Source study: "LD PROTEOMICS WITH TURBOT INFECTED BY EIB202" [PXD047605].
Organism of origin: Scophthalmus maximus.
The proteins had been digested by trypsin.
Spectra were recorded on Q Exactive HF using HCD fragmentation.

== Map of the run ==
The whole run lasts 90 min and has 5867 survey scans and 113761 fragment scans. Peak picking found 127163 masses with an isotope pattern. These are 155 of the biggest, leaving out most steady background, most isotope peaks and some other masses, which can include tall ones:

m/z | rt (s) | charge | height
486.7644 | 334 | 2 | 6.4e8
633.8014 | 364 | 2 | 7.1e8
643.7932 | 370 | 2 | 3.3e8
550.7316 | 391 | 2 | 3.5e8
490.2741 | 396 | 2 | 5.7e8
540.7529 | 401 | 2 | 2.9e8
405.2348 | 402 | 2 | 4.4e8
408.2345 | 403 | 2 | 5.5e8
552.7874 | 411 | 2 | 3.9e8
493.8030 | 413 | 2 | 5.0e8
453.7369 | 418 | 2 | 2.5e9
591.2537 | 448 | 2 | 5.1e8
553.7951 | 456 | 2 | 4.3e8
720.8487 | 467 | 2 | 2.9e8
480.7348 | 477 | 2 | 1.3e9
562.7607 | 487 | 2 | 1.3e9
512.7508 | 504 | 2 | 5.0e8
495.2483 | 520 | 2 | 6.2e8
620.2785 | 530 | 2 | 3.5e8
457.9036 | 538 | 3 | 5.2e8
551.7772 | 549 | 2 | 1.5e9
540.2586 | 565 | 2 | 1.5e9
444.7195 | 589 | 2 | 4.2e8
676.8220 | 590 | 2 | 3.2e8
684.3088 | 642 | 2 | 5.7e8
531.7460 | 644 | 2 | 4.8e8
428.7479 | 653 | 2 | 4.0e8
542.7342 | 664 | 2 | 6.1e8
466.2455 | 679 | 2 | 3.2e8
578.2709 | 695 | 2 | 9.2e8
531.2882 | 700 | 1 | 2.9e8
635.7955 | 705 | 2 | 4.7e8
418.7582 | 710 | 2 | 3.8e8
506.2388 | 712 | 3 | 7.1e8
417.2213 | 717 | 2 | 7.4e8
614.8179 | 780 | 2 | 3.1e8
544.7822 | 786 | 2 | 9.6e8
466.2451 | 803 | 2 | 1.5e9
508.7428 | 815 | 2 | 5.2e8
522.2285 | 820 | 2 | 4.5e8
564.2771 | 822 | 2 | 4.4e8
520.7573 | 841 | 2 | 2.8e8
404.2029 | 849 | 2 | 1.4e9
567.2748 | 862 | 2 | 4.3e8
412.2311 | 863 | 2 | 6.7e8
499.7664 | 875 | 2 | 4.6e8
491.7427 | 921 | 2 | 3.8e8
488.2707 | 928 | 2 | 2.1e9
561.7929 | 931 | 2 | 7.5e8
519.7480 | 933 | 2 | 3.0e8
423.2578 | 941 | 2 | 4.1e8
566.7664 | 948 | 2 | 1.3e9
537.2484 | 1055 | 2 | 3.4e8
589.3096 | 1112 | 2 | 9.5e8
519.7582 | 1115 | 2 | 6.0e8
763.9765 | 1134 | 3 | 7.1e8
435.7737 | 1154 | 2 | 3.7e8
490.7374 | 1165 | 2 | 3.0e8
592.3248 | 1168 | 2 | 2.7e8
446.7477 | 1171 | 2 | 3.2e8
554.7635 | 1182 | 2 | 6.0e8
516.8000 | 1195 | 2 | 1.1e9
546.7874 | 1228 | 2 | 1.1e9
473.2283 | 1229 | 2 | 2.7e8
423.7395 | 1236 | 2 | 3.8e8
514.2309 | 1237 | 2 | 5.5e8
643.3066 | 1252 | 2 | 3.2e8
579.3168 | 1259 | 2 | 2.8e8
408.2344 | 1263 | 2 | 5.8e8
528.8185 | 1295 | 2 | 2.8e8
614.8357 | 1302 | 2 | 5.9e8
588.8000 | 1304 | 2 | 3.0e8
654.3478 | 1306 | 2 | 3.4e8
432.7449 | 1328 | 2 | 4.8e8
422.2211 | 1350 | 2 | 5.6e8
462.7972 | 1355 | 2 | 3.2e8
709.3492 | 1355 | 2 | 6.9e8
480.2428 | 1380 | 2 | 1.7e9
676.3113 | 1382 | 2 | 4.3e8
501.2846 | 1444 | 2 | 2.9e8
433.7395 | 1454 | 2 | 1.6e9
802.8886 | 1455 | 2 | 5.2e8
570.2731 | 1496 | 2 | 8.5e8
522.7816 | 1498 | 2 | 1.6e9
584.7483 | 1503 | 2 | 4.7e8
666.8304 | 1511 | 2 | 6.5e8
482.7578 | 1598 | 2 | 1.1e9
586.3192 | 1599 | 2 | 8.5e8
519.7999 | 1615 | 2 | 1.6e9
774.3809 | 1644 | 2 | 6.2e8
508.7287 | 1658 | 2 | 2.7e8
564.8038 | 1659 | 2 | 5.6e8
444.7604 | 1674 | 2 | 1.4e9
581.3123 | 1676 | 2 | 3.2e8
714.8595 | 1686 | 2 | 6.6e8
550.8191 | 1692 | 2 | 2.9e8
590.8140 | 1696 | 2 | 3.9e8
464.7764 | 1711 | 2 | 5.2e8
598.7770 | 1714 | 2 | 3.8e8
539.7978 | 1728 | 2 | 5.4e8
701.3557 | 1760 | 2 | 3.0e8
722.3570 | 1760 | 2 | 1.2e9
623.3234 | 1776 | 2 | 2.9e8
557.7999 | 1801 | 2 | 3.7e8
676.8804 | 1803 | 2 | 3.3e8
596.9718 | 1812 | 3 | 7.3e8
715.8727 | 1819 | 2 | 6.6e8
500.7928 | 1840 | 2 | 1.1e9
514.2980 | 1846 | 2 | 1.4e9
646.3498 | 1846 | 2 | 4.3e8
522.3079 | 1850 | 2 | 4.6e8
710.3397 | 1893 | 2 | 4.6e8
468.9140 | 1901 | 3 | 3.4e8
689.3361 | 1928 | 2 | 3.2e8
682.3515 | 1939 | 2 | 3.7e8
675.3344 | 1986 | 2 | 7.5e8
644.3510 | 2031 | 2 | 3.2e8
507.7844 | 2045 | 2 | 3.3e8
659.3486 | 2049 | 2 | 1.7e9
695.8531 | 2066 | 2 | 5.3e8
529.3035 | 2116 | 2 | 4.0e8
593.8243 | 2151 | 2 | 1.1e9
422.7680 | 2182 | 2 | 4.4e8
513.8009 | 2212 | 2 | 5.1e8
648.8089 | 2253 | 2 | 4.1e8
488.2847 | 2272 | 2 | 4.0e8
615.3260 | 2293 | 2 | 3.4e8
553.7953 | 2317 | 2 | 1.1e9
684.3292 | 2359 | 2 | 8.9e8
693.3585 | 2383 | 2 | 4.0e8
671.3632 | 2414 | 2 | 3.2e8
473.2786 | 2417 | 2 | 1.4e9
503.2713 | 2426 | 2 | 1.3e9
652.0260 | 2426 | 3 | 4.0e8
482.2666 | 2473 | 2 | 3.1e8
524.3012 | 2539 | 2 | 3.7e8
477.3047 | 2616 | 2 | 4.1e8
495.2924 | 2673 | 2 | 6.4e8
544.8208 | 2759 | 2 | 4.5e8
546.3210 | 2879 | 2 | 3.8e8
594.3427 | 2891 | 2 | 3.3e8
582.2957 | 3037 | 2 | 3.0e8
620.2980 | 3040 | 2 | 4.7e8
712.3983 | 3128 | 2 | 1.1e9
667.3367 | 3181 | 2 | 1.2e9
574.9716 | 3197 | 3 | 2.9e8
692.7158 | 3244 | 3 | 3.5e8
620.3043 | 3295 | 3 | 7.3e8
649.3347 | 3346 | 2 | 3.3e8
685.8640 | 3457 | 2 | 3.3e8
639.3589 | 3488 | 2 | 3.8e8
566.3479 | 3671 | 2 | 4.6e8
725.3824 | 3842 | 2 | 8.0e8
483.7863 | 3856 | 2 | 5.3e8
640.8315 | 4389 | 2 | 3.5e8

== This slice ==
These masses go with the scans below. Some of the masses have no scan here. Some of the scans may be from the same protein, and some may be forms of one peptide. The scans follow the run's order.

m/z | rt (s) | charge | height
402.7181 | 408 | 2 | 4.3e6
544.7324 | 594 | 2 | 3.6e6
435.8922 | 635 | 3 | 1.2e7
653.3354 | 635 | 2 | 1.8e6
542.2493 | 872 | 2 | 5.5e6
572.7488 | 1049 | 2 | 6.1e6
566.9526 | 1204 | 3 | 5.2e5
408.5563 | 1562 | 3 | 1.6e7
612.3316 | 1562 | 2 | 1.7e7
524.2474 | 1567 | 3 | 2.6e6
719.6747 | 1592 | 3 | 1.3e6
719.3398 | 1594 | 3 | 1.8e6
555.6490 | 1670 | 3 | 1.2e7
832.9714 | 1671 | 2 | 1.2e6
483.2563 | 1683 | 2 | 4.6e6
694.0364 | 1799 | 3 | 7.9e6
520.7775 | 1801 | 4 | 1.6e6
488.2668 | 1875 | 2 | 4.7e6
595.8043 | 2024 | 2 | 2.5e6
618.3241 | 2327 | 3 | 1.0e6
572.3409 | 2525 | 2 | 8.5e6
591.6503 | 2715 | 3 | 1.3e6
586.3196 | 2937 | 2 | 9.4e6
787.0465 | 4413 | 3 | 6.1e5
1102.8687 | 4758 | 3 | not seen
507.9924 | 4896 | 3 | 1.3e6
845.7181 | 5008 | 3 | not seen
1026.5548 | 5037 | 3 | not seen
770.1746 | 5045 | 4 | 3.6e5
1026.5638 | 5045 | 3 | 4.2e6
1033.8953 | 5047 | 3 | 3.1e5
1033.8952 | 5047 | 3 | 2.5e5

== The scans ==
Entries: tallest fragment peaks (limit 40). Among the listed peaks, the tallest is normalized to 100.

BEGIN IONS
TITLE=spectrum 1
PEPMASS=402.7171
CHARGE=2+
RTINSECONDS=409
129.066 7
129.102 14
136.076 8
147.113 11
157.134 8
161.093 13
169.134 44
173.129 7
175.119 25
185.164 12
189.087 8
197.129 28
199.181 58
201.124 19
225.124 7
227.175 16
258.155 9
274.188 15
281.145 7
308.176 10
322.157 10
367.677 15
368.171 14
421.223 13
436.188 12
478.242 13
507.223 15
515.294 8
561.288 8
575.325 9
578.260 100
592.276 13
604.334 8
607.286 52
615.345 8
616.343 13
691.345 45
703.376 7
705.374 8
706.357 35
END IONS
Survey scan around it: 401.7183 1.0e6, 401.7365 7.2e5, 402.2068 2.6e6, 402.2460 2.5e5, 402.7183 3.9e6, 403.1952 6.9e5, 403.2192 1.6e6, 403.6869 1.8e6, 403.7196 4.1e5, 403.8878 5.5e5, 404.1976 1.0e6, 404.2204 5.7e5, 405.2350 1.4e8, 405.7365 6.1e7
Top candidate: ILAAC[Carbamidomethyl]EK
ID confidence: 98%
From: Coatomer subunit alpha (F2P81_000299, A0A6A4TGF0)
Fragment annotation: 129.102 -> y1-H2O, 147.113 -> y1, 199.181 -> a2, 227.175 -> b2, 436.188 -> y3, 507.223 -> y4, 578.260 -> y5, 691.345 -> y6

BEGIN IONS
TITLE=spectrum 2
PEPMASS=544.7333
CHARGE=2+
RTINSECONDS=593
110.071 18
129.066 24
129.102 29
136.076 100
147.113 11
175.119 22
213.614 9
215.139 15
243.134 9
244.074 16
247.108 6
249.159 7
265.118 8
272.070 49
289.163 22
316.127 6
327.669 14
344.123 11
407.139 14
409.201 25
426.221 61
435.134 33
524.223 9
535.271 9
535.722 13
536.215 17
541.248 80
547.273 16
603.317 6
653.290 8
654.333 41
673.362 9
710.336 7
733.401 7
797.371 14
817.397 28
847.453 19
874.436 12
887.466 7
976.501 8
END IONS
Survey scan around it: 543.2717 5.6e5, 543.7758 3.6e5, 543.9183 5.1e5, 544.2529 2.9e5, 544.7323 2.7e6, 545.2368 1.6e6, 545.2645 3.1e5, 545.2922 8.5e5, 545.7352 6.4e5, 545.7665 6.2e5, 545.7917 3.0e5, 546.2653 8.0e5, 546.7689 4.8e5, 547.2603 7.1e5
Top candidate: [Gln->pyro-Glu]-QC[Carbamidomethyl]YLDHNR
ID confidence: 99%
From: Coatomer subunit alpha (F2P81_000299, A0A6A4TGF0)
Fragment annotation: 110.071 -> immonium H, 136.076 -> immonium Y, 175.119 -> y1, 244.074 -> a2, 272.070 -> b2, 289.163 -> y2, 327.669 -> y5²⁺, 407.139 -> a3, 409.201 -> y6²⁺, 426.221 -> y3, 435.134 -> b3, 524.223 -> y4-NH3, 535.722 -> precursor-H2O²⁺, 536.215 -> precursor-NH3²⁺, 541.248 -> y4, 654.333 -> y5, 817.397 -> y6

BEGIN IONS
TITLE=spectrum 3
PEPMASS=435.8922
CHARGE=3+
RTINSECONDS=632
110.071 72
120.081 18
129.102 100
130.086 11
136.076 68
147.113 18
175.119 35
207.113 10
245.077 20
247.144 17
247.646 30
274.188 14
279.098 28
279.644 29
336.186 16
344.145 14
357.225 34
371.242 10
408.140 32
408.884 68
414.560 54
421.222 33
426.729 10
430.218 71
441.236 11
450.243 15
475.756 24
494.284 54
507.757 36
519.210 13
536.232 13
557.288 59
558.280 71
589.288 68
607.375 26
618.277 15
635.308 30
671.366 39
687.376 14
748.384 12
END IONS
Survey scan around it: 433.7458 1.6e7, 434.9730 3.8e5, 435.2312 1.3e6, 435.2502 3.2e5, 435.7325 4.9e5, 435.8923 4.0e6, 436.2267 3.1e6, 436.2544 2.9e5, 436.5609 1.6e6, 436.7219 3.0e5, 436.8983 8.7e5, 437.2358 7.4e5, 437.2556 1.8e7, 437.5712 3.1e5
Top candidate: KYDEVLHM[Oxidation]VR
ID confidence: 99%
From: Coatomer subunit alpha (F2P81_000299, A0A6A4TGF0)
Fragment annotation: 110.071 -> immonium H, 136.076 -> immonium Y, 175.119 -> y1, 245.077 -> internal-DE, 247.646 -> y4-CH4SO²⁺, 274.188 -> y2, 279.098 -> internal-YD, 279.644 -> y4²⁺, 336.186 -> y5²⁺, 344.145 -> internal-DEV, 357.225 -> y3-CH4SO, 408.140 -> internal-YDE, 414.560 -> precursor-CH4SO³⁺, 421.222 -> y3, 430.218 -> precursor-NH3³⁺, 441.236 -> y7-H2O²⁺, 450.243 -> y7²⁺, 475.756 -> y8-CH4SO²⁺, 494.284 -> y4-CH4SO, 507.757 -> y8²⁺, 519.210 -> b4-NH3, 536.232 -> b4, 557.288 -> y9-CH4SO²⁺, 558.280 -> y4, 589.288 -> y9²⁺, 618.277 -> b5-NH3, 635.308 -> b5, 671.366 -> y5, 748.384 -> b6

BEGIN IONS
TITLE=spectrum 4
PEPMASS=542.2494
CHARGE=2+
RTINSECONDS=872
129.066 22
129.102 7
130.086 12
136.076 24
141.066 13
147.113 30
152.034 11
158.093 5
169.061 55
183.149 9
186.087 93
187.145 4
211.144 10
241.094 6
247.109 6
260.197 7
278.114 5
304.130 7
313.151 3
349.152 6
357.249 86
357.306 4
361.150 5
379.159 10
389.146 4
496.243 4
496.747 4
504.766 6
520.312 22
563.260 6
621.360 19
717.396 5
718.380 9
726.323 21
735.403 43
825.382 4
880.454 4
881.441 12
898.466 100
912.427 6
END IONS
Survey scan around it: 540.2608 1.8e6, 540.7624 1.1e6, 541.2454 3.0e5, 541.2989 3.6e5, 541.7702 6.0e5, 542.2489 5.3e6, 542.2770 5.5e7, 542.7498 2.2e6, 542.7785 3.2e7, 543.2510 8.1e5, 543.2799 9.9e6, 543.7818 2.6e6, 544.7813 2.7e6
Top candidate: GNSVYC[Carbamidomethyl]LDR
ID confidence: 90%
From: Coatomer subunit alpha (F2P81_000299, A0A6A4TGF0)
Fragment annotation: 136.076 -> immonium Y, 158.093 -> y1-NH3, 241.094 -> b3-H2O, 563.260 -> y4, 726.323 -> y5, 825.382 -> y6, 912.427 -> y7
Further peaks fit a co-eluting peptide: GQYNTYPIK/2 at m/z 542.28, with 147.113 -> y1, 186.087 -> b2, 260.197 -> y2, 349.152 -> b3, 357.249 -> y3, 520.312 -> y4, 621.360 -> y5, 735.403 -> y6, 898.466 -> y7

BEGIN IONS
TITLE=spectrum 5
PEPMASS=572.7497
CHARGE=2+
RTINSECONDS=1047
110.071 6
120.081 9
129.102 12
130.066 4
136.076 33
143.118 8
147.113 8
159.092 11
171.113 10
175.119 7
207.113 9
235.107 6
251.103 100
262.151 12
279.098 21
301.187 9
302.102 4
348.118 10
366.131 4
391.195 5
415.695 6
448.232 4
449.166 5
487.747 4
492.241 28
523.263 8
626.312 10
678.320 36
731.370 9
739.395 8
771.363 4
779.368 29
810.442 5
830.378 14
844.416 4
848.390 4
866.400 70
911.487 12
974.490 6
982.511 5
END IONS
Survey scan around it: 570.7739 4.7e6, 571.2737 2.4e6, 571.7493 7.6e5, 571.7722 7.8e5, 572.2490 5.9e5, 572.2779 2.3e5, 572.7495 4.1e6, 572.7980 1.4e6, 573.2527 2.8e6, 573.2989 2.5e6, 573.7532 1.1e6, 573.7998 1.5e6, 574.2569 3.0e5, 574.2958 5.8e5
Top candidate: DYSTWTESR
ID confidence: 99%
From: Coatomer subunit alpha (F2P81_000299, A0A6A4TGF0)
Fragment annotation: 136.076 -> immonium Y, 159.092 -> immonium W, 175.119 -> y1, 251.103 -> a2, 262.151 -> y2, 279.098 -> b2, 348.118 -> b3-H2O, 366.131 -> b3, 391.195 -> y3, 449.166 -> b4-H2O, 492.241 -> y4, 678.320 -> y5, 779.368 -> y6, 848.390 -> y7-H2O, 866.400 -> y7

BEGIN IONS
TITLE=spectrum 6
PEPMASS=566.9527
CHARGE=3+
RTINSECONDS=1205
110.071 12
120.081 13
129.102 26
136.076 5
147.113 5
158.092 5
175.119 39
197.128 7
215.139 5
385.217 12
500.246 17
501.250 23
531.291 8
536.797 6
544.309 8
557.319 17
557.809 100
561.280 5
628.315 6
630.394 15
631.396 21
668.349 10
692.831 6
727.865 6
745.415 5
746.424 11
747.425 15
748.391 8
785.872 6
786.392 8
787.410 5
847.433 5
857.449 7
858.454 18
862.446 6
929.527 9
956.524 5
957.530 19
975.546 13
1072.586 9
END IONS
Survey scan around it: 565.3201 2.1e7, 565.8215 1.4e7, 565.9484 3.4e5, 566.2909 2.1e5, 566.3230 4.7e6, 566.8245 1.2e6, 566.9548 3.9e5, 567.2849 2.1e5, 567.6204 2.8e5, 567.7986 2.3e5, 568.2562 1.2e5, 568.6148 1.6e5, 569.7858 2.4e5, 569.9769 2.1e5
Top candidate: KWESLC[Carbamidomethyl]NIHENIR
ID confidence: 99%
From: Coatomer subunit alpha (F2P81_000299, A0A6A4TGF0)
Fragment annotation: 110.071 -> immonium H, 158.092 -> b2²⁺, 175.119 -> y1, 385.217 -> y3-NH3, 501.250 -> internal-LC[Carbamidomethyl]NI, 531.291 -> y4, 561.280 -> precursor-NH3³⁺, 628.315 -> y10²⁺, 668.349 -> y5, 692.831 -> y11²⁺, 785.872 -> y12²⁺

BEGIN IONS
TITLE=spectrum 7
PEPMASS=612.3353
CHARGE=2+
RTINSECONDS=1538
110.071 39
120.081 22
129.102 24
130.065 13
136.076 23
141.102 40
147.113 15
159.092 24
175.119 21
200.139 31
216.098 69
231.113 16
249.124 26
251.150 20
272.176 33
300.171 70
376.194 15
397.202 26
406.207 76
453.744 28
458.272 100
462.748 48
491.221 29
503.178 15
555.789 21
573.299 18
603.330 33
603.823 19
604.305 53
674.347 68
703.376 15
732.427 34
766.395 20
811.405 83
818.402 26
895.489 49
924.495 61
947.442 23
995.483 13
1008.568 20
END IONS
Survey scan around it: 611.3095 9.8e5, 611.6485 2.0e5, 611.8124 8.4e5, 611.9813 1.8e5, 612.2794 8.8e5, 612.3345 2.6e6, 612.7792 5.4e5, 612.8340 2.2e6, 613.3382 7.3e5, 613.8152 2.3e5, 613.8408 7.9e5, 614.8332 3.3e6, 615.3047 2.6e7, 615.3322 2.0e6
Top candidate: LWLHTDPVSR
ID confidence: 90%
From: Coatomer subunit alpha (F2P81_000299, A0A6A4TGF0)
Fragment annotation: 110.071 -> immonium H, 159.092 -> immonium W, 175.119 -> y1, 251.150 -> internal-LH, 272.176 -> a2, 300.171 -> b2, 397.202 -> y7-H2O²⁺, 406.207 -> y7²⁺, 453.744 -> y8-H2O²⁺, 458.272 -> y4, 462.748 -> y8²⁺, 555.789 -> y9²⁺, 573.299 -> y5, 603.330 -> precursor-H2O²⁺, 603.823 -> precursor-NH3²⁺, 674.347 -> y6, 766.395 -> b6, 811.405 -> y7, 924.495 -> y8
Further peaks fit a co-eluting peptide: EFEDVIDSNR/2 at m/z 612.28, with 376.194 -> y3, 491.221 -> y4, 604.305 -> y5, 703.376 -> y6, 818.402 -> y7, 947.442 -> y8

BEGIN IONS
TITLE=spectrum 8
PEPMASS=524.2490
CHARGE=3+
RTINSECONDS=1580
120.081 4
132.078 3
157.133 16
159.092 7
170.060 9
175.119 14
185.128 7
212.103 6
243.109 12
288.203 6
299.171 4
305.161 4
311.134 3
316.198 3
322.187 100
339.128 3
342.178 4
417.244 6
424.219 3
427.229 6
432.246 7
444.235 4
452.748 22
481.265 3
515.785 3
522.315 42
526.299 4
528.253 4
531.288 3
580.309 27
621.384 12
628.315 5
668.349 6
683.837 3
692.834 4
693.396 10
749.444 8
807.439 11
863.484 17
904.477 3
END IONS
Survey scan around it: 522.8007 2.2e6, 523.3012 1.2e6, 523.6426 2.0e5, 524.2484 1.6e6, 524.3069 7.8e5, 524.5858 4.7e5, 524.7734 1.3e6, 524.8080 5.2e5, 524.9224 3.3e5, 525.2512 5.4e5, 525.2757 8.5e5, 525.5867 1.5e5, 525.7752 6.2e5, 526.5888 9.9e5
Compared with scan 6, this peptide measures about 128.11 Da lighter. The peaks in common include that scan's y1, y4, y5, y10²⁺ and y11²⁺.
Top candidate: WESLC[Carbamidomethyl]NIHENIR
ID confidence: 90%
From: Coatomer subunit alpha (F2P81_000299, A0A6A4TGF0)
Fragment annotation: 159.092 -> immonium W, 175.119 -> y1, 288.203 -> y2, 528.253 -> y8²⁺, 531.288 -> y4, 628.315 -> y10²⁺, 668.349 -> y5, 683.837 -> y11-H2O²⁺, 692.834 -> y11²⁺
Further peaks fit a co-eluting peptide: SGPNIYELR/2 at m/z 524.77, with 417.244 -> y3, 580.309 -> y4, 693.396 -> y5, 807.439 -> y6

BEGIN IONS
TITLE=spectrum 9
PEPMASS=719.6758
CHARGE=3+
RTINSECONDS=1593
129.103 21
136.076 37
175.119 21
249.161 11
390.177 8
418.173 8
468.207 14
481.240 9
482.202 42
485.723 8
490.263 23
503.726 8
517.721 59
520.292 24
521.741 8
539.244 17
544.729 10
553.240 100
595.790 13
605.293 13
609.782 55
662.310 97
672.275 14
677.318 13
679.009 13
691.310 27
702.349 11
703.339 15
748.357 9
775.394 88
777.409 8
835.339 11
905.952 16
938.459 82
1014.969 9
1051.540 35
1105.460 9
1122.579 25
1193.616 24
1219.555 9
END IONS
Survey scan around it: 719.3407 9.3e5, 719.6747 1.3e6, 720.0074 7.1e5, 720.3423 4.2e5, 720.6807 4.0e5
Top candidate: KDM[Oxidation]SGHYQAALYLGDVSER selected as M+1
ID confidence: 98%
From: Coatomer subunit alpha (F2P81_000299, A0A6A4TGF0)
Fragment annotation: 136.076 -> immonium Y, 175.119 -> y1, 418.173 -> b7²⁺, 482.202 -> b8²⁺, 490.263 -> y4, 517.721 -> b9²⁺, 544.729 -> b10-NH3²⁺, 553.240 -> b10²⁺, 605.293 -> y5, 609.782 -> b11²⁺, 662.310 -> y6, 672.275 -> b6, 691.310 -> b12²⁺, 775.394 -> y7, 835.339 -> b7, 938.459 -> y8, 1051.540 -> y9, 1122.579 -> y10, 1193.616 -> y11

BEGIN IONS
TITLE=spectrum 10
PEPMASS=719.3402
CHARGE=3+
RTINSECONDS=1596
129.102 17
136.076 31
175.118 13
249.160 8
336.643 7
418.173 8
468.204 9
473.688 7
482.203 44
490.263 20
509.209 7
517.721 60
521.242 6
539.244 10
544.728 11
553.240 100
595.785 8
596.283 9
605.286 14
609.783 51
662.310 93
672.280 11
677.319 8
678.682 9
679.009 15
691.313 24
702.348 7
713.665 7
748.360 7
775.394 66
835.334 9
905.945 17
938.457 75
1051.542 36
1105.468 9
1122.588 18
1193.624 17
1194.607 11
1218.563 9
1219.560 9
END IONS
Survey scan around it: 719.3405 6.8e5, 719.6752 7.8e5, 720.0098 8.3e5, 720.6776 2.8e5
Top candidate: KDM[Oxidation]SGHYQAALYLGDVSER
ID confidence: 99%
From: Coatomer subunit alpha (F2P81_000299, A0A6A4TGF0)
Fragment annotation: 136.076 -> immonium Y, 175.118 -> y1, 336.643 -> b6²⁺, 418.173 -> b7²⁺, 473.688 -> b8-NH3²⁺, 482.203 -> b8²⁺, 490.263 -> y4, 509.209 -> b9-NH3²⁺, 517.721 -> b9²⁺, 544.728 -> b10-NH3²⁺, 553.240 -> b10²⁺, 605.286 -> y5, 609.783 -> b11²⁺, 662.310 -> y6, 672.280 -> b6, 691.313 -> b12²⁺, 713.665 -> precursor-NH3³⁺, 775.394 -> y7, 835.334 -> b7, 938.457 -> y8, 1051.542 -> y9, 1105.468 -> b10, 1122.588 -> y10, 1193.624 -> y11, 1218.563 -> b11, 1219.560 -> b11 isotope

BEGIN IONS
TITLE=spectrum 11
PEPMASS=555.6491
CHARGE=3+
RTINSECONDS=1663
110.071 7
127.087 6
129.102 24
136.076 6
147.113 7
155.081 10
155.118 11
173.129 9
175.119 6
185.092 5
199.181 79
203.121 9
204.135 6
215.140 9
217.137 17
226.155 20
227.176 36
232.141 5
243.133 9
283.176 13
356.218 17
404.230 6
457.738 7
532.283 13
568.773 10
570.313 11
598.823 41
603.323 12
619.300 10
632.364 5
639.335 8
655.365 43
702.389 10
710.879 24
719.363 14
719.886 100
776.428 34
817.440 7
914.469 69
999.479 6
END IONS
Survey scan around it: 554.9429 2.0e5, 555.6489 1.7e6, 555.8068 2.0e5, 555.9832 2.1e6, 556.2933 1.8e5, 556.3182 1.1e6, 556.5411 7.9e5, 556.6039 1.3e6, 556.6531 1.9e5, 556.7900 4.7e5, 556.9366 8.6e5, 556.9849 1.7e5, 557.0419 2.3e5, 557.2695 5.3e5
Top candidate: LLELGPKPDVAQQTR
ID confidence: 99%
From: Coatomer subunit alpha (F2P81_000299, A0A6A4TGF0)
Fragment annotation: 127.087 -> internal-GP-CO, 155.081 -> internal-GP, 175.119 -> y1, 199.181 -> a2, 215.140 -> internal-LE-CO, 226.155 -> internal-PK, 227.176 -> b2, 243.133 -> internal-LE, 283.176 -> internal-GPK, 356.218 -> b3, 404.230 -> y3, 457.738 -> y8²⁺, 532.283 -> y4, 570.313 -> y10²⁺, 598.823 -> y11²⁺, 603.323 -> y5, 655.365 -> y12²⁺, 702.389 -> y6, 710.879 -> y13-H2O²⁺, 719.886 -> y13²⁺, 776.428 -> y14²⁺, 914.469 -> y8

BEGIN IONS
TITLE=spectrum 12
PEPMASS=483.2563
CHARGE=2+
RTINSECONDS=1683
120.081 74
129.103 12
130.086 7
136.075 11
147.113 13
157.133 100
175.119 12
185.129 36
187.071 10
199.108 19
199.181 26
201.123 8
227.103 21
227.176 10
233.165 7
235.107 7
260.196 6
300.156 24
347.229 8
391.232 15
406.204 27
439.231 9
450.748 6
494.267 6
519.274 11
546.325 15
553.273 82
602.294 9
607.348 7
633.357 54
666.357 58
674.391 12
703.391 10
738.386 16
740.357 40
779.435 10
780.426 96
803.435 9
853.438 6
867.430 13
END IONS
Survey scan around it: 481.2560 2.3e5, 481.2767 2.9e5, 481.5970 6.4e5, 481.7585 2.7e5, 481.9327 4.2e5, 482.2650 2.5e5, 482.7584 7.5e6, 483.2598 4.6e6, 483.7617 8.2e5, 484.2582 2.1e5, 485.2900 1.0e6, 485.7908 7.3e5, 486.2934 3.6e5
Top candidate: ADILFSSGR
ID confidence: 85%
From: Coatomer subunit alpha (F2P81_000299, A0A6A4TGF0)
Fragment annotation: 120.081 -> immonium F, 175.119 -> y1, 187.071 -> b2, 300.156 -> b3, 406.204 -> y4, 553.273 -> y5, 666.357 -> y6, 779.435 -> y7
Further peaks fit a co-eluting peptide: ALFSAQSIK/2 at m/z 482.78, with 147.113 -> y1, 185.129 -> b2, 260.196 -> y2, 347.229 -> y3, 546.325 -> y5, 633.357 -> y6, 780.426 -> y7

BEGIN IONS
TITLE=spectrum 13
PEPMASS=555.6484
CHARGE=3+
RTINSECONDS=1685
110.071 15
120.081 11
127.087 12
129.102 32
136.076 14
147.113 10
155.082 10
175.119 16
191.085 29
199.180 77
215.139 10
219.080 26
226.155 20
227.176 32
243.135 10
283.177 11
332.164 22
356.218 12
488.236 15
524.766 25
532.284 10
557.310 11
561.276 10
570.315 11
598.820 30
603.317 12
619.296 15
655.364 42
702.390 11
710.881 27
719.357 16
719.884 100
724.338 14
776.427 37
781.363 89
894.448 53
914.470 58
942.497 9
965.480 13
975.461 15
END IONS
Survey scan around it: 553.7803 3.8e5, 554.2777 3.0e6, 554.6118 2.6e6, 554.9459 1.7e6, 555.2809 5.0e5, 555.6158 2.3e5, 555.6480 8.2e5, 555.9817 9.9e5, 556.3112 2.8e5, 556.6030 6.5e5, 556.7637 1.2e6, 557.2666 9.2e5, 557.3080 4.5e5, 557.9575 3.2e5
The same precursor as scan 11 and at about the same time. The peaks in common include that scan's y5, y6, y8, y10²⁺, y11²⁺, y12²⁺, y13²⁺ and y14²⁺.
Top candidate: LLELGPKPDVAQQTR
ID confidence: 99%
From: Coatomer subunit alpha (F2P81_000299, A0A6A4TGF0)
Fragment annotation: 127.087 -> internal-GP-CO, 155.082 -> internal-GP, 175.119 -> y1, 199.180 -> a2, 215.139 -> internal-LE-CO, 226.155 -> internal-PK, 227.176 -> b2, 243.135 -> internal-LE, 283.177 -> internal-GPK, 356.218 -> b3, 532.284 -> y4, 570.315 -> y10²⁺, 598.820 -> y11²⁺, 603.317 -> y5, 655.364 -> y12²⁺, 702.390 -> y6, 710.881 -> y13-H2O²⁺, 719.884 -> y13²⁺, 776.427 -> y14²⁺, 914.470 -> y8

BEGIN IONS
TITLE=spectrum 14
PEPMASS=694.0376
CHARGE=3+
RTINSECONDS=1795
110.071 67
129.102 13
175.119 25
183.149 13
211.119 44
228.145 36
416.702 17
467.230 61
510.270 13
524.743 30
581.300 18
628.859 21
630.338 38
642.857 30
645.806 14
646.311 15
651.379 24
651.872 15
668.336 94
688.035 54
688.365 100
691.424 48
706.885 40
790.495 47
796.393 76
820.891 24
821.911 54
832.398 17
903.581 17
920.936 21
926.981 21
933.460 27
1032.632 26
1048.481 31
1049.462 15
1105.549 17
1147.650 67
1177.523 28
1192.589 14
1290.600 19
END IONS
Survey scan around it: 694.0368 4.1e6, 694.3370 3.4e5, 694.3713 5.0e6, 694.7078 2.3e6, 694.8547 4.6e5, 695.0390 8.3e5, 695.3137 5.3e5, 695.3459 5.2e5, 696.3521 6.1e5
Top candidate: ARPIPGVVLEDHQSAFTSR
ID confidence: 99%
From: Coatomer subunit alpha (F2P81_000299, A0A6A4TGF0)
Fragment annotation: 110.071 -> immonium H, 175.119 -> y1, 211.119 -> b2-NH3, 228.145 -> b2, 467.230 -> y8²⁺, 510.270 -> y4, 524.743 -> y9²⁺, 581.300 -> y5, 642.857 -> b12²⁺, 645.806 -> y11²⁺, 646.311 -> y11²⁺ isotope, 668.336 -> y6, 688.035 -> precursor-H2O³⁺, 688.365 -> precursor-NH3³⁺, 691.424 -> b7, 706.885 -> b13²⁺, 790.495 -> b8, 796.393 -> y7, 821.911 -> y15²⁺, 903.581 -> b9, 926.981 -> y17²⁺, 933.460 -> y8, 1048.481 -> y9, 1147.650 -> b11, 1177.523 -> y10, 1290.600 -> y11

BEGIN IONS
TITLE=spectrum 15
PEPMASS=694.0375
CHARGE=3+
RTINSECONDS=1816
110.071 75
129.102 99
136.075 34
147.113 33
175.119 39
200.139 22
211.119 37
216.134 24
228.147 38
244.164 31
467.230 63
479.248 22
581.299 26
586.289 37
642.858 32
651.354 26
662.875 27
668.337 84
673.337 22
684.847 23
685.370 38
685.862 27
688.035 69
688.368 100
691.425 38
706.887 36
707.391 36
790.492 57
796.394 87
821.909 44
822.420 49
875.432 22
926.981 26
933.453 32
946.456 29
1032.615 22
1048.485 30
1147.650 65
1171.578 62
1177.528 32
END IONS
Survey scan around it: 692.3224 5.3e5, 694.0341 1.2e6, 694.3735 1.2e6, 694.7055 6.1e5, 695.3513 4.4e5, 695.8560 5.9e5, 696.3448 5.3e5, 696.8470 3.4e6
The same precursor as scan 14 and at about the same time. Recurring here: scan 14's y6, y7, y8, y8²⁺, y9, y10, y15²⁺ and y17²⁺.
Top candidate: ARPIPGVVLEDHQSAFTSR
ID confidence: 99%
From: Coatomer subunit alpha (F2P81_000299, A0A6A4TGF0)
Fragment annotation: 110.071 -> immonium H, 175.119 -> y1, 211.119 -> b2-NH3, 228.147 -> b2, 467.230 -> y8²⁺, 581.299 -> y5, 642.858 -> b12²⁺, 668.337 -> y6, 688.035 -> precursor-H2O³⁺, 688.368 -> precursor-NH3³⁺, 691.425 -> b7, 706.887 -> b13²⁺, 707.391 -> b13²⁺ isotope, 790.492 -> b8, 796.394 -> y7, 821.909 -> y15²⁺, 926.981 -> y17²⁺, 933.453 -> y8, 1032.615 -> b10, 1048.485 -> y9, 1147.650 -> b11, 1177.528 -> y10

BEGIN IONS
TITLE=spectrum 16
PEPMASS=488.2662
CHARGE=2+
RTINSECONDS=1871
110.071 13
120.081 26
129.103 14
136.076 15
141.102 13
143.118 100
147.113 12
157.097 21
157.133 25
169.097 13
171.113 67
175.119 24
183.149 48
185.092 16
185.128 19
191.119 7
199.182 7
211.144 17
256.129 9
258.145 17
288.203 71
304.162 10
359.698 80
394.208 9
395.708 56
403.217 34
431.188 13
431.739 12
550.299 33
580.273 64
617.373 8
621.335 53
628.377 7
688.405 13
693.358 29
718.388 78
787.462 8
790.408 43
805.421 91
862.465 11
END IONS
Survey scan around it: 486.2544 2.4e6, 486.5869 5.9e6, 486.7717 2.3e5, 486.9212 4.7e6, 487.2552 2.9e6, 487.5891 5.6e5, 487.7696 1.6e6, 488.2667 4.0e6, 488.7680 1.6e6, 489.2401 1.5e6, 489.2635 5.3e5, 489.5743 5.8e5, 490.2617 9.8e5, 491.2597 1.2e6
Top candidate: AVSPAFDLR
ID confidence: 99%
From: Coatomer subunit alpha (F2P81_000299, A0A6A4TGF0)
Fragment annotation: 120.081 -> immonium F, 141.102 -> internal-PA-CO, 143.118 -> a2, 157.097 -> internal-SP-CO, 169.097 -> internal-PA, 171.113 -> b2, 175.119 -> y1, 185.092 -> internal-SP, 256.129 -> internal-SPA, 258.145 -> b3, 288.203 -> y2, 359.698 -> y6²⁺, 394.208 -> y7-H2O²⁺, 403.217 -> y7²⁺, 550.299 -> y4, 621.335 -> y5, 718.388 -> y6, 805.421 -> y7

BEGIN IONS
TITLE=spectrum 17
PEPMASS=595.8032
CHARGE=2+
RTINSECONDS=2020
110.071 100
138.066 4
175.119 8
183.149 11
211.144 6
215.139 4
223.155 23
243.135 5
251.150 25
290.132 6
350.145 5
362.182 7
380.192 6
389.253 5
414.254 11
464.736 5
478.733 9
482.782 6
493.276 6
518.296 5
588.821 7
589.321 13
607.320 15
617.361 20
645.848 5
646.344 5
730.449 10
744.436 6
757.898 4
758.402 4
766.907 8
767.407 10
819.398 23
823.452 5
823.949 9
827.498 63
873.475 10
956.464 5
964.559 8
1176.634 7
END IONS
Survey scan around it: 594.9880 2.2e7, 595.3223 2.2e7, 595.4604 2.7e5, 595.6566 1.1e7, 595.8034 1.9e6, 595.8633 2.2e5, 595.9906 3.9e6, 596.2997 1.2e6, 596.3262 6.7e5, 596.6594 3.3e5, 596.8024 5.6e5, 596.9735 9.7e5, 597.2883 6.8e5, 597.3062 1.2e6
Top candidate: MWESAVVAAAR
ID confidence: 90%
From: Coatomer subunit alpha (F2P81_000299, A0A6A4TGF0)
Fragment annotation: 175.119 -> y1, 290.132 -> a2, 744.436 -> y8, 873.475 -> y9
Further peaks fit a co-eluting peptide: HLEINPDHPIVETLR/3 at m/z 594.99, with 251.150 -> b2, 380.192 -> b3, 389.253 -> y3, 493.276 -> b4, 518.296 -> y4, 607.320 -> b5, 617.361 -> y5, 730.449 -> y6, 819.398 -> b7, 827.498 -> y7, 956.464 -> b8, 964.559 -> y8, 1176.634 -> y10

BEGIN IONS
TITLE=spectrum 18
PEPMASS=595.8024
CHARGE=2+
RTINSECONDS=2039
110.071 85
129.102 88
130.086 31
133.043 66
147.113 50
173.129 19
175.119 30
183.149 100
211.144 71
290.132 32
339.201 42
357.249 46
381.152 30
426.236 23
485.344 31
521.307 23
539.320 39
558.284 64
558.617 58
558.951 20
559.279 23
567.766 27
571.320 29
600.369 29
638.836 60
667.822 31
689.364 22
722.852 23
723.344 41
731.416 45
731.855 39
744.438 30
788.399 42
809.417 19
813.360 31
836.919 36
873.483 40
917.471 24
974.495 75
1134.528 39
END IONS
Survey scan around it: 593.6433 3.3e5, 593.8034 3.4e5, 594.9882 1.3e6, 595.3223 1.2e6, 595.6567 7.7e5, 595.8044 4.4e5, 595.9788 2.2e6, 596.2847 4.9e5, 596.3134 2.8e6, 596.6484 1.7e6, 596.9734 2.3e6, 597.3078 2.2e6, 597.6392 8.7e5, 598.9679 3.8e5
The same precursor as scan 17 and at about the same time. Recurring here: scan 17's y1, y8 and y9.
Top candidate: MWESAVVAAAR
ID confidence: 90%
From: Coatomer subunit alpha (F2P81_000299, A0A6A4TGF0)
Fragment annotation: 175.119 -> y1, 290.132 -> a2, 744.438 -> y8, 873.483 -> y9
Further peaks fit a co-eluting peptide: IPLQSLC[Carbamidomethyl]GGEMDKPIK/3 at m/z 595.98, with 147.113 -> y1, 211.144 -> b2, 357.249 -> y3, 485.344 -> y4, 539.320 -> b5, 600.369 -> y5, 731.416 -> y6, 917.471 -> y8, 974.495 -> y9, 1134.528 -> y10

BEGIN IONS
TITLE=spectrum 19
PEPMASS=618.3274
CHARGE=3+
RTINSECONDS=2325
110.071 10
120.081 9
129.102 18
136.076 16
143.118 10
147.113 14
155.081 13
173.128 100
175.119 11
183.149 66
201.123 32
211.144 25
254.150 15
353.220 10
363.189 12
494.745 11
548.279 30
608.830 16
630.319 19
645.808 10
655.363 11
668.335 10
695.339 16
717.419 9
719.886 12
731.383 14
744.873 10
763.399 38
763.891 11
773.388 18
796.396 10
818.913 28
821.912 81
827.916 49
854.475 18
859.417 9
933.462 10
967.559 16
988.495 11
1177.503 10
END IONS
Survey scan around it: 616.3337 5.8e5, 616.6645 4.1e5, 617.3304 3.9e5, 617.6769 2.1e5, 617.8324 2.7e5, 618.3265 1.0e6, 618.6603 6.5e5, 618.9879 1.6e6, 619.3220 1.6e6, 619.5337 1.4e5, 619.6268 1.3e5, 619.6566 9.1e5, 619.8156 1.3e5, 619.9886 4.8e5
Against scan 15, this peptide measures about 227.13 Da lighter. The peaks in common include scan 15's y1, y6, y7, y8 and y15²⁺.
Top candidate: PIPGVVLEDHQSAFTSR
ID confidence: 99%
From: Coatomer subunit alpha (F2P81_000299, A0A6A4TGF0)
Fragment annotation: 110.071 -> immonium H, 120.081 -> immonium F, 175.119 -> y1, 183.149 -> a2, 211.144 -> b2, 254.150 -> internal-PGV, 353.220 -> internal-PGVV, 548.279 -> y15³⁺, 645.808 -> y11²⁺, 668.335 -> y6, 695.339 -> y12²⁺, 744.873 -> y13²⁺, 773.388 -> y14²⁺, 796.396 -> y7, 821.912 -> y15²⁺, 933.462 -> y8

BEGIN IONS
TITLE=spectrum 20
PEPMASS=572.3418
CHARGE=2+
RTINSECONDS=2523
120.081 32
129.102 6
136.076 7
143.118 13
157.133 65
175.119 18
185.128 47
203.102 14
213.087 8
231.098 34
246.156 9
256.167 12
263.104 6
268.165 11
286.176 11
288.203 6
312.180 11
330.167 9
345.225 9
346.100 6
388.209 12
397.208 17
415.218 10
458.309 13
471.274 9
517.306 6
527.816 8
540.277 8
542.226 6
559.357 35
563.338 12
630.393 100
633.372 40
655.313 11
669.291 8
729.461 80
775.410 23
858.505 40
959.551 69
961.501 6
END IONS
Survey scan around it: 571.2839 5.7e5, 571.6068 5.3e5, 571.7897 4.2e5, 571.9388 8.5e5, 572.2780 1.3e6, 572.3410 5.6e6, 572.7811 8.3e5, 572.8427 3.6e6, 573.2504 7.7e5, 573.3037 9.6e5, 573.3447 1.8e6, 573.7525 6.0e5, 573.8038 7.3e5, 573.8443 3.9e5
Top candidate: ALTEVATLVAR
ID confidence: 99%
From: Coatomer subunit alpha (F2P81_000299, A0A6A4TGF0)
Fragment annotation: 157.133 -> a2, 175.119 -> y1, 185.128 -> b2, 203.102 -> internal-TE-CO, 213.087 -> internal-TE-H2O, 231.098 -> internal-TE, 246.156 -> y2, 268.165 -> b3-H2O, 286.176 -> b3, 330.167 -> internal-TEV, 345.225 -> y3, 397.208 -> b4-H2O, 415.218 -> b4, 458.309 -> y4, 471.274 -> y9-H2O²⁺, 527.816 -> y10-H2O²⁺, 559.357 -> y5, 563.338 -> precursor-H2O²⁺, 630.393 -> y6, 729.461 -> y7, 858.505 -> y8, 959.551 -> y9

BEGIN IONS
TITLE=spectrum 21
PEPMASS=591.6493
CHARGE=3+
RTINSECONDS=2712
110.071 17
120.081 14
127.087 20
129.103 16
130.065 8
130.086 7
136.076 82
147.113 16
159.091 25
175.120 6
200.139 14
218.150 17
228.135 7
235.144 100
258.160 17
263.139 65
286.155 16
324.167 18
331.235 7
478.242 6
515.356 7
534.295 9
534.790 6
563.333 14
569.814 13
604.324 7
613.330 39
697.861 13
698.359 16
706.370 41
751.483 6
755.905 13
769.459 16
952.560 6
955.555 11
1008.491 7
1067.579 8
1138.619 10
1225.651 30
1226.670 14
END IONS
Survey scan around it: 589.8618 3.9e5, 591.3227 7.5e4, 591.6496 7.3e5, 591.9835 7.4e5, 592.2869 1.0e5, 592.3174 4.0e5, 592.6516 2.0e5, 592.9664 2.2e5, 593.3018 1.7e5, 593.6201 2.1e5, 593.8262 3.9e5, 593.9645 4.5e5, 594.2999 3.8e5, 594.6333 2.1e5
Top candidate: YVVWSADNSHVALLAK
ID confidence: 99%
From: Coatomer subunit alpha (F2P81_000299, A0A6A4TGF0)
Fragment annotation: 110.071 -> immonium H, 129.103 -> y1-H2O, 130.086 -> y1-NH3, 136.076 -> immonium Y, 147.113 -> y1, 159.091 -> immonium W, 200.139 -> y2-H2O, 218.150 -> y2, 235.144 -> a2, 258.160 -> internal-VW-CO, 263.139 -> b2, 286.155 -> internal-VW, 324.167 -> internal-SHV, 331.235 -> y3, 515.356 -> y5, 534.295 -> y10²⁺, 569.814 -> y11²⁺, 604.324 -> y12-H2O²⁺, 613.330 -> y12²⁺, 697.861 -> y13-NH3²⁺, 698.359 -> y13-NH3²⁺ isotope, 751.483 -> y7, 755.905 -> y14²⁺, 952.560 -> y9, 1067.579 -> y10, 1138.619 -> y11, 1225.651 -> y12

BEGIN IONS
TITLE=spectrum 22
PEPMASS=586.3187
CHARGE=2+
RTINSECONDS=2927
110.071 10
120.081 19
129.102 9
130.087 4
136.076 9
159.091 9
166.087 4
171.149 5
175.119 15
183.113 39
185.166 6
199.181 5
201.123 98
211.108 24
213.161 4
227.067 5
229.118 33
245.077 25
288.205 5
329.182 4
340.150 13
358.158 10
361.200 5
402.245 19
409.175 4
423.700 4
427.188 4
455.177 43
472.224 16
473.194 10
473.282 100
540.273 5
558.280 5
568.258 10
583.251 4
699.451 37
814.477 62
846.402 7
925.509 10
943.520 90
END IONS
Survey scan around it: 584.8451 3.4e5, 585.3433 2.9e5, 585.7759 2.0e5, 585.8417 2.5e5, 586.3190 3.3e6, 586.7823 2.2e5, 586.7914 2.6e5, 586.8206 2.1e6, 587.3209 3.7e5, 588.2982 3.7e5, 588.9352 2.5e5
Top candidate: EVEDLIANLR
ID confidence: 99%
From: Coatomer subunit alpha (F2P81_000299, A0A6A4TGF0)
Fragment annotation: 175.119 -> y1, 201.123 -> a2, 211.108 -> b2-H2O, 227.067 -> internal-ED-H2O, 229.118 -> b2, 245.077 -> internal-ED, 288.205 -> y2, 340.150 -> b3-H2O, 358.158 -> b3, 402.245 -> y3, 455.177 -> b4-H2O, 473.282 -> y4, 568.258 -> b5-H2O, 699.451 -> y6, 814.477 -> y7, 925.509 -> y8-H2O, 943.520 -> y8

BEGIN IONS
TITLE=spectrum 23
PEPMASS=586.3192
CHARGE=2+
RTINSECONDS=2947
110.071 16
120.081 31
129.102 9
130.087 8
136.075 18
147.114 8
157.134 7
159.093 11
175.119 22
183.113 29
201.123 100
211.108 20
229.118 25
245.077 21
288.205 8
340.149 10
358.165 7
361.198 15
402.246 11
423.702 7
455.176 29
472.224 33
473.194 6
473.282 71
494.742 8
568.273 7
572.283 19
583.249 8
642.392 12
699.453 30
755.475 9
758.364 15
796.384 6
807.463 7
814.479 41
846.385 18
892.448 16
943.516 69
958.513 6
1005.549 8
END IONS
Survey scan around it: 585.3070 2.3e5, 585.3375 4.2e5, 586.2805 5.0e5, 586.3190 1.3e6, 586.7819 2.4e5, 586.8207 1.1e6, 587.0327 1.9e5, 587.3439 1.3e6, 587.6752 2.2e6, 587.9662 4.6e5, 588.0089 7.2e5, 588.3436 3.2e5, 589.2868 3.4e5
The same precursor as scan 22 and at about the same time. Shared peaks include scan 22's b3, y1, y2, y3, y4, y6, y7 and y8.
Top candidate: EVEDLIANLR
ID confidence: 99%
From: Coatomer subunit alpha (F2P81_000299, A0A6A4TGF0)
Fragment annotation: 175.119 -> y1, 201.123 -> a2, 211.108 -> b2-H2O, 229.118 -> b2, 245.077 -> internal-ED, 288.205 -> y2, 340.149 -> b3-H2O, 358.165 -> b3, 402.246 -> y3, 455.176 -> b4-H2O, 473.194 -> b4, 473.282 -> y4, 699.453 -> y6, 814.479 -> y7, 943.516 -> y8

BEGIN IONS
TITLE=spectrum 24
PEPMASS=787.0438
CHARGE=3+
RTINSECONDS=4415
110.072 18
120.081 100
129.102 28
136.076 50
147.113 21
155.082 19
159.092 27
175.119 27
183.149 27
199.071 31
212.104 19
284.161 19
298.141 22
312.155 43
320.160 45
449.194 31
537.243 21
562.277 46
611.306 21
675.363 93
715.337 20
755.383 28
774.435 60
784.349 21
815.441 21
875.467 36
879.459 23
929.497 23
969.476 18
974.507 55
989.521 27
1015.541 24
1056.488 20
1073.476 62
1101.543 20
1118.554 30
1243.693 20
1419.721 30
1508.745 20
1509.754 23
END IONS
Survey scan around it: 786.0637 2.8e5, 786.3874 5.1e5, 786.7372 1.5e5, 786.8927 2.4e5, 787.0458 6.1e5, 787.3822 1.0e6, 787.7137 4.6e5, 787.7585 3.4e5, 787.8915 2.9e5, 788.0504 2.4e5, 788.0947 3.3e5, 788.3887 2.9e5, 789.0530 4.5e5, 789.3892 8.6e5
Top candidate: FPVFSMSYNPAENTVLLC[Carbamidomethyl]NR
ID confidence: 90%
From: Coatomer subunit alpha (F2P81_000299, A0A6A4TGF0)
Fragment annotation: 120.081 -> immonium F, 136.076 -> immonium Y, 175.119 -> y1, 212.104 -> internal-NP, 298.141 -> internal-PAE, 449.194 -> y3, 562.277 -> y4, 675.363 -> y5, 774.435 -> y6, 989.521 -> y8, 1073.476 -> b9, 1101.543 -> y9-NH3, 1118.554 -> y9

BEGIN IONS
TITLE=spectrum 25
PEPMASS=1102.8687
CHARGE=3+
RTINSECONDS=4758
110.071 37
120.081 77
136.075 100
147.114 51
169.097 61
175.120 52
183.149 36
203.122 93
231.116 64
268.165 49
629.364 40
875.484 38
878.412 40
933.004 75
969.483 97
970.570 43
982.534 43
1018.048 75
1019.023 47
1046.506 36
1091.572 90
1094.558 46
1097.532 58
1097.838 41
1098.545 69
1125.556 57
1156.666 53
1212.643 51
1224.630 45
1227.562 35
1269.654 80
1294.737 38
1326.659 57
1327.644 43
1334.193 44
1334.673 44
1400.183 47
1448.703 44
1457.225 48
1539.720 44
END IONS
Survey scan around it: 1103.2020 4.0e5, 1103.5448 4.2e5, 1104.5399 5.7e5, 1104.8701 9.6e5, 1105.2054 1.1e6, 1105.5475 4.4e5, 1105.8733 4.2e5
Top candidate: MVYDMENNQFAVDLDN[Deamidated]IHSVLEVGQVGLR
ID confidence: 85%
From: Coatomer subunit alpha (F2P81_000299, A0A6A4TGF0)
Fragment annotation: 110.071 -> immonium H, 120.081 -> immonium F, 136.075 -> immonium Y, 175.120 -> y1, 203.122 -> a2, 231.116 -> b2, 629.364 -> y6, 875.484 -> y16²⁺, 933.004 -> y17²⁺, 970.570 -> y9, 982.534 -> y18²⁺, 1018.048 -> y19²⁺, 1091.572 -> y20²⁺, 1156.666 -> y11, 1212.643 -> y22²⁺, 1269.654 -> y23²⁺, 1334.193 -> y24²⁺, 1448.703 -> y26-NH3²⁺, 1457.225 -> y26²⁺

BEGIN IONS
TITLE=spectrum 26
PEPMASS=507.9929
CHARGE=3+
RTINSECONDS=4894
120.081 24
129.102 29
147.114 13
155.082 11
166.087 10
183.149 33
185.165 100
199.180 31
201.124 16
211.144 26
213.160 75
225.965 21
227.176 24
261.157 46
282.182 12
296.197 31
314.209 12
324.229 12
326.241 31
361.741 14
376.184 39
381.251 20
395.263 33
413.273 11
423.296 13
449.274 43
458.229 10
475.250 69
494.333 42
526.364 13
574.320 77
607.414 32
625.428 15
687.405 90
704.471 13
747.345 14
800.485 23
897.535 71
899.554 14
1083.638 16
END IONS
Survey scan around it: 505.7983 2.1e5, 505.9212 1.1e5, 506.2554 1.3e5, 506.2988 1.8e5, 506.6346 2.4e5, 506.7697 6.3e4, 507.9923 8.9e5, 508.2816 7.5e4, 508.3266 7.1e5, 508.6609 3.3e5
Top candidate: VILLSVPLLVVDNK
ID confidence: 99%
From: Coatomer subunit alpha (F2P81_000299, A0A6A4TGF0)
Fragment annotation: 129.102 -> y1-H2O, 147.114 -> y1, 183.149 -> internal-PL-CO, 185.165 -> a2, 199.180 -> internal-IL-CO, 201.124 -> internal-LS, 211.144 -> internal-PL, 213.160 -> b2, 227.176 -> internal-IL, 261.157 -> y2, 296.197 -> internal-LLS-H2O, 314.209 -> internal-LLS, 324.229 -> internal-PLL, 326.241 -> b3, 376.184 -> y3, 413.273 -> internal-LLSV, 423.296 -> internal-VPLL, 449.274 -> y8²⁺, 458.229 -> y4-NH3, 475.250 -> y4, 526.364 -> b5, 574.320 -> y5, 607.414 -> b6-H2O, 625.428 -> b6, 687.405 -> y6, 704.471 -> b7-H2O, 800.485 -> y7, 897.535 -> y8, 1083.638 -> y10

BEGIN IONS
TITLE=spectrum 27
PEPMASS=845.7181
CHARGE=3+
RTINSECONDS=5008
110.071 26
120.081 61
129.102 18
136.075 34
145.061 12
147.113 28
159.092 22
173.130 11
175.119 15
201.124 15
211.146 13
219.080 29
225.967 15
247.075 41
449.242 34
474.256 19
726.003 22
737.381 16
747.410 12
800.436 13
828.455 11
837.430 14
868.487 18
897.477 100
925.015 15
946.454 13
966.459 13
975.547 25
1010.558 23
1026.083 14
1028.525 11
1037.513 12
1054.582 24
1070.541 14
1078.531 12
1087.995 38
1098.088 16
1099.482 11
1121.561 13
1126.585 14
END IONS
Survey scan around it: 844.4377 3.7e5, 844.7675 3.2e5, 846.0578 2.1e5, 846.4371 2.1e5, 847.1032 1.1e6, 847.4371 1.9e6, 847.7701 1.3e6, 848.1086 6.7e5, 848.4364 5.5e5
Top candidate: no confident match

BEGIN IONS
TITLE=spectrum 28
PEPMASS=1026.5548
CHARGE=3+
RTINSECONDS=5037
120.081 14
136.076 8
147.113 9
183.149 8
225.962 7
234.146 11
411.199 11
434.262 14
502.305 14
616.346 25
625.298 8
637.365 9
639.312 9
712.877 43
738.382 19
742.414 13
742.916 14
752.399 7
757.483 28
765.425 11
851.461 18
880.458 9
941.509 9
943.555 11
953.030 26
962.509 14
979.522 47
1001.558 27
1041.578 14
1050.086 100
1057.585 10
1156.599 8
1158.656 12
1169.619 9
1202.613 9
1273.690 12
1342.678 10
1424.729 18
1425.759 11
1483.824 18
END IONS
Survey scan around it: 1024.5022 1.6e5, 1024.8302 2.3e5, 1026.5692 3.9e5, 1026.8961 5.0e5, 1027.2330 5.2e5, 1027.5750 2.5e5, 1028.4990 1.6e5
Top candidate: VDPNAQLLQPPPPINPLDTNWPLLTVSK
ID confidence: 90%
From: Coatomer subunit alpha (F2P81_000299, A0A6A4TGF0)
Fragment annotation: 147.113 -> y1, 234.146 -> y2, 411.199 -> internal-PNAQ, 434.262 -> y4, 502.305 -> internal-PPPPI, 616.346 -> internal-PPPPIN, 625.298 -> b6, 637.365 -> internal-PNAQLL, 738.382 -> b7, 742.414 -> y13²⁺, 742.916 -> y13²⁺ isotope, 757.483 -> y7, 851.461 -> b8, 943.555 -> y8, 953.030 -> y17²⁺, 962.509 -> b9-NH3, 979.522 -> b9, 1001.558 -> y18²⁺, 1041.578 -> y19-NH3²⁺, 1050.086 -> y19²⁺, 1156.599 -> b11-NH3, 1158.656 -> y10, 1273.690 -> y11, 1483.824 -> y13

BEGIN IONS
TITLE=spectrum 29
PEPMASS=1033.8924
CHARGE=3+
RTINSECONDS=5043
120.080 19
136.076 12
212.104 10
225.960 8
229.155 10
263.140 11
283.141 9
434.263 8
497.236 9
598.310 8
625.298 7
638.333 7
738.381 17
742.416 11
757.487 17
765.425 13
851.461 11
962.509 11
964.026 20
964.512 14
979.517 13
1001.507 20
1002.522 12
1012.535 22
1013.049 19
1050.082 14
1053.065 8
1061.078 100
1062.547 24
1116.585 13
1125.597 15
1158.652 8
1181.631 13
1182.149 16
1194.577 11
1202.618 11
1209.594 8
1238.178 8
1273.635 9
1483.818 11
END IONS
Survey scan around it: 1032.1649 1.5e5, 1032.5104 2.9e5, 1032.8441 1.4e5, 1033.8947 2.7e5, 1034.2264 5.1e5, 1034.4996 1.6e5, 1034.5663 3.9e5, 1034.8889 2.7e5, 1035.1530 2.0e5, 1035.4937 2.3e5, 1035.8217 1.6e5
Top candidate: no reliable match

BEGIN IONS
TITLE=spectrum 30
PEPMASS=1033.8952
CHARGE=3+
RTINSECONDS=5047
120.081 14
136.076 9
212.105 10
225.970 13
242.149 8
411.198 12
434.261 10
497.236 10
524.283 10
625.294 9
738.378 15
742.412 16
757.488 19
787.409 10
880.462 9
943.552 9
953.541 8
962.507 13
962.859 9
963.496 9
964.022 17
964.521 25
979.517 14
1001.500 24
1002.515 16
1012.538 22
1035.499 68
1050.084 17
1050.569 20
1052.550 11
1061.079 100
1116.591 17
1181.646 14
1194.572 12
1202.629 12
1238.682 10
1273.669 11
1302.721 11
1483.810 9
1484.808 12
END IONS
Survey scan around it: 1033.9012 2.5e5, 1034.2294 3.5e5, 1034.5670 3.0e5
Top candidate: no peptide assigned

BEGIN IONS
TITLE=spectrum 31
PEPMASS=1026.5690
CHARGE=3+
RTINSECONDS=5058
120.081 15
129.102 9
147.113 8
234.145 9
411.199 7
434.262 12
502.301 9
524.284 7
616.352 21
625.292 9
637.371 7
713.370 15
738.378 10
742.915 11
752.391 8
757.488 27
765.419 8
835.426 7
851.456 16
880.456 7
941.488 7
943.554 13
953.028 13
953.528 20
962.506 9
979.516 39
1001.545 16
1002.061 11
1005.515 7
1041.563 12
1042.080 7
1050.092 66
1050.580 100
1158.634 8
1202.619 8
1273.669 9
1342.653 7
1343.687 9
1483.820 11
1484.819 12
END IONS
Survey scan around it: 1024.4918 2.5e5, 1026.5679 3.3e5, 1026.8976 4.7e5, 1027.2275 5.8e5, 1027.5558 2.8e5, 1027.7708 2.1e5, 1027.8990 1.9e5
Same precursor as scan 28 and at about the same time. Recurring here: that scan's y7, y8, y10, y11, y13, y17²⁺, y18²⁺ and y19²⁺.
Top candidate: VDPNAQLLQPPPPINPLDTNWPLLTVSK
ID confidence: 90%
From: Coatomer subunit alpha (F2P81_000299, A0A6A4TGF0)
Fragment annotation: 129.102 -> y1-H2O, 147.113 -> y1, 234.145 -> y2, 411.199 -> internal-PNAQ, 434.262 -> y4, 502.301 -> internal-PPPPI, 524.284 -> internal-PNAQL, 625.292 -> b6, 637.371 -> internal-PNAQLL, 738.378 -> b7, 757.488 -> y7, 851.456 -> b8, 943.554 -> y8, 953.028 -> y17²⁺, 953.528 -> y17²⁺ isotope, 962.506 -> b9-NH3, 979.516 -> b9, 1001.545 -> y18²⁺, 1041.563 -> y19-NH3²⁺, 1050.092 -> y19²⁺, 1158.634 -> y10, 1273.669 -> y11, 1483.820 -> y13, 1484.819 -> y13 isotope

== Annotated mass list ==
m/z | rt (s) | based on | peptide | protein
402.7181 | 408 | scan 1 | ILAAC[Carbamidomethyl]EK | Coatomer subunit alpha (A0A6A4TGF0)
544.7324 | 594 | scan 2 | [Gln->pyro-Glu]-QC[Carbamidomethyl]YLDHNR | Coatomer subunit alpha (A0A6A4TGF0)
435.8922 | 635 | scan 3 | KYDEVLHM[Oxidation]VR | Coatomer subunit alpha (A0A6A4TGF0)
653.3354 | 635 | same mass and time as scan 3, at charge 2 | KYDEVLHM[Oxidation]VR | Coatomer subunit alpha (A0A6A4TGF0)
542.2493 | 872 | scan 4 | GNSVYC[Carbamidomethyl]LDR | Coatomer subunit alpha (A0A6A4TGF0)
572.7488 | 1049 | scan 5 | DYSTWTESR | Coatomer subunit alpha (A0A6A4TGF0)
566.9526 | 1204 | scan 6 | KWESLC[Carbamidomethyl]NIHENIR | Coatomer subunit alpha (A0A6A4TGF0)
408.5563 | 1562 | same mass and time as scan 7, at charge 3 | LWLHTDPVSR | Coatomer subunit alpha (A0A6A4TGF0)
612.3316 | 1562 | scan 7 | LWLHTDPVSR | Coatomer subunit alpha (A0A6A4TGF0)
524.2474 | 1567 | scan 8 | WESLC[Carbamidomethyl]NIHENIR | Coatomer subunit alpha (A0A6A4TGF0)
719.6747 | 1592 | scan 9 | KDM[Oxidation]SGHYQAALYLGDVSER selected as M+1 | Coatomer subunit alpha (A0A6A4TGF0)
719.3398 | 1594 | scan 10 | KDM[Oxidation]SGHYQAALYLGDVSER | Coatomer subunit alpha (A0A6A4TGF0)
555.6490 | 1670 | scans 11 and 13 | LLELGPKPDVAQQTR | Coatomer subunit alpha (A0A6A4TGF0)
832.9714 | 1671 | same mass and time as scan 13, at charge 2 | LLELGPKPDVAQQTR | Coatomer subunit alpha (A0A6A4TGF0)
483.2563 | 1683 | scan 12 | ADILFSSGR | Coatomer subunit alpha (A0A6A4TGF0)
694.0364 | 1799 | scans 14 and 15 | ARPIPGVVLEDHQSAFTSR | Coatomer subunit alpha (A0A6A4TGF0)
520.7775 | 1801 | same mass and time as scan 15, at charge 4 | ARPIPGVVLEDHQSAFTSR | Coatomer subunit alpha (A0A6A4TGF0)
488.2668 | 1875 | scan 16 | AVSPAFDLR | Coatomer subunit alpha (A0A6A4TGF0)
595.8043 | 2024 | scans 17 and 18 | MWESAVVAAAR | Coatomer subunit alpha (A0A6A4TGF0)
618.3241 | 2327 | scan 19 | PIPGVVLEDHQSAFTSR | Coatomer subunit alpha (A0A6A4TGF0)
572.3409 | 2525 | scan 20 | ALTEVATLVAR | Coatomer subunit alpha (A0A6A4TGF0)
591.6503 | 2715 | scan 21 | YVVWSADNSHVALLAK | Coatomer subunit alpha (A0A6A4TGF0)
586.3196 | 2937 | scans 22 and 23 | EVEDLIANLR | Coatomer subunit alpha (A0A6A4TGF0)
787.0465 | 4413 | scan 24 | FPVFSMSYNPAENTVLLC[Carbamidomethyl]NR | Coatomer subunit alpha (A0A6A4TGF0)
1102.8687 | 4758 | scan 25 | MVYDMENNQFAVDLDN[Deamidated]IHSVLEVGQVGLR | Coatomer subunit alpha (A0A6A4TGF0)
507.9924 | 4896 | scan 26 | VILLSVPLLVVDNK | Coatomer subunit alpha (A0A6A4TGF0)
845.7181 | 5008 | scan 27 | unknown | -
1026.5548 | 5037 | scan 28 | VDPNAQLLQPPPPINPLDTNWPLLTVSK | Coatomer subunit alpha (A0A6A4TGF0)
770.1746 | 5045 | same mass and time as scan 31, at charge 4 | VDPNAQLLQPPPPINPLDTNWPLLTVSK | Coatomer subunit alpha (A0A6A4TGF0)
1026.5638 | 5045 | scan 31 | VDPNAQLLQPPPPINPLDTNWPLLTVSK | Coatomer subunit alpha (A0A6A4TGF0)
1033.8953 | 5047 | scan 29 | unknown | -
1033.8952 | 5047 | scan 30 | unknown | -

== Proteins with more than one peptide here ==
- Scans 1, 2, 3, 4, 5, 6, 7, 8, 9, 10, 11, 12, 13, 14, 15, 16, 17, 18, 19, 20, 21, 22, 23, 24, 25, 26, 28 and 31: 22 peptides of Coatomer subunit alpha (F2P81_000299, A0A6A4TGF0). These scans cover residues 363-382, 493-508, 517-529, 575-583, 607-616, 727-745, 788-815, 1029-1042, 1126-1140, 1142-1148, 1449-1456, 1525-1535, 1597-1625, 1630-1639, 1647-1656, 1686-1704, 1739-1749, 1887-1895, 1901-1909 and 1951-1959 of its 1966 residues.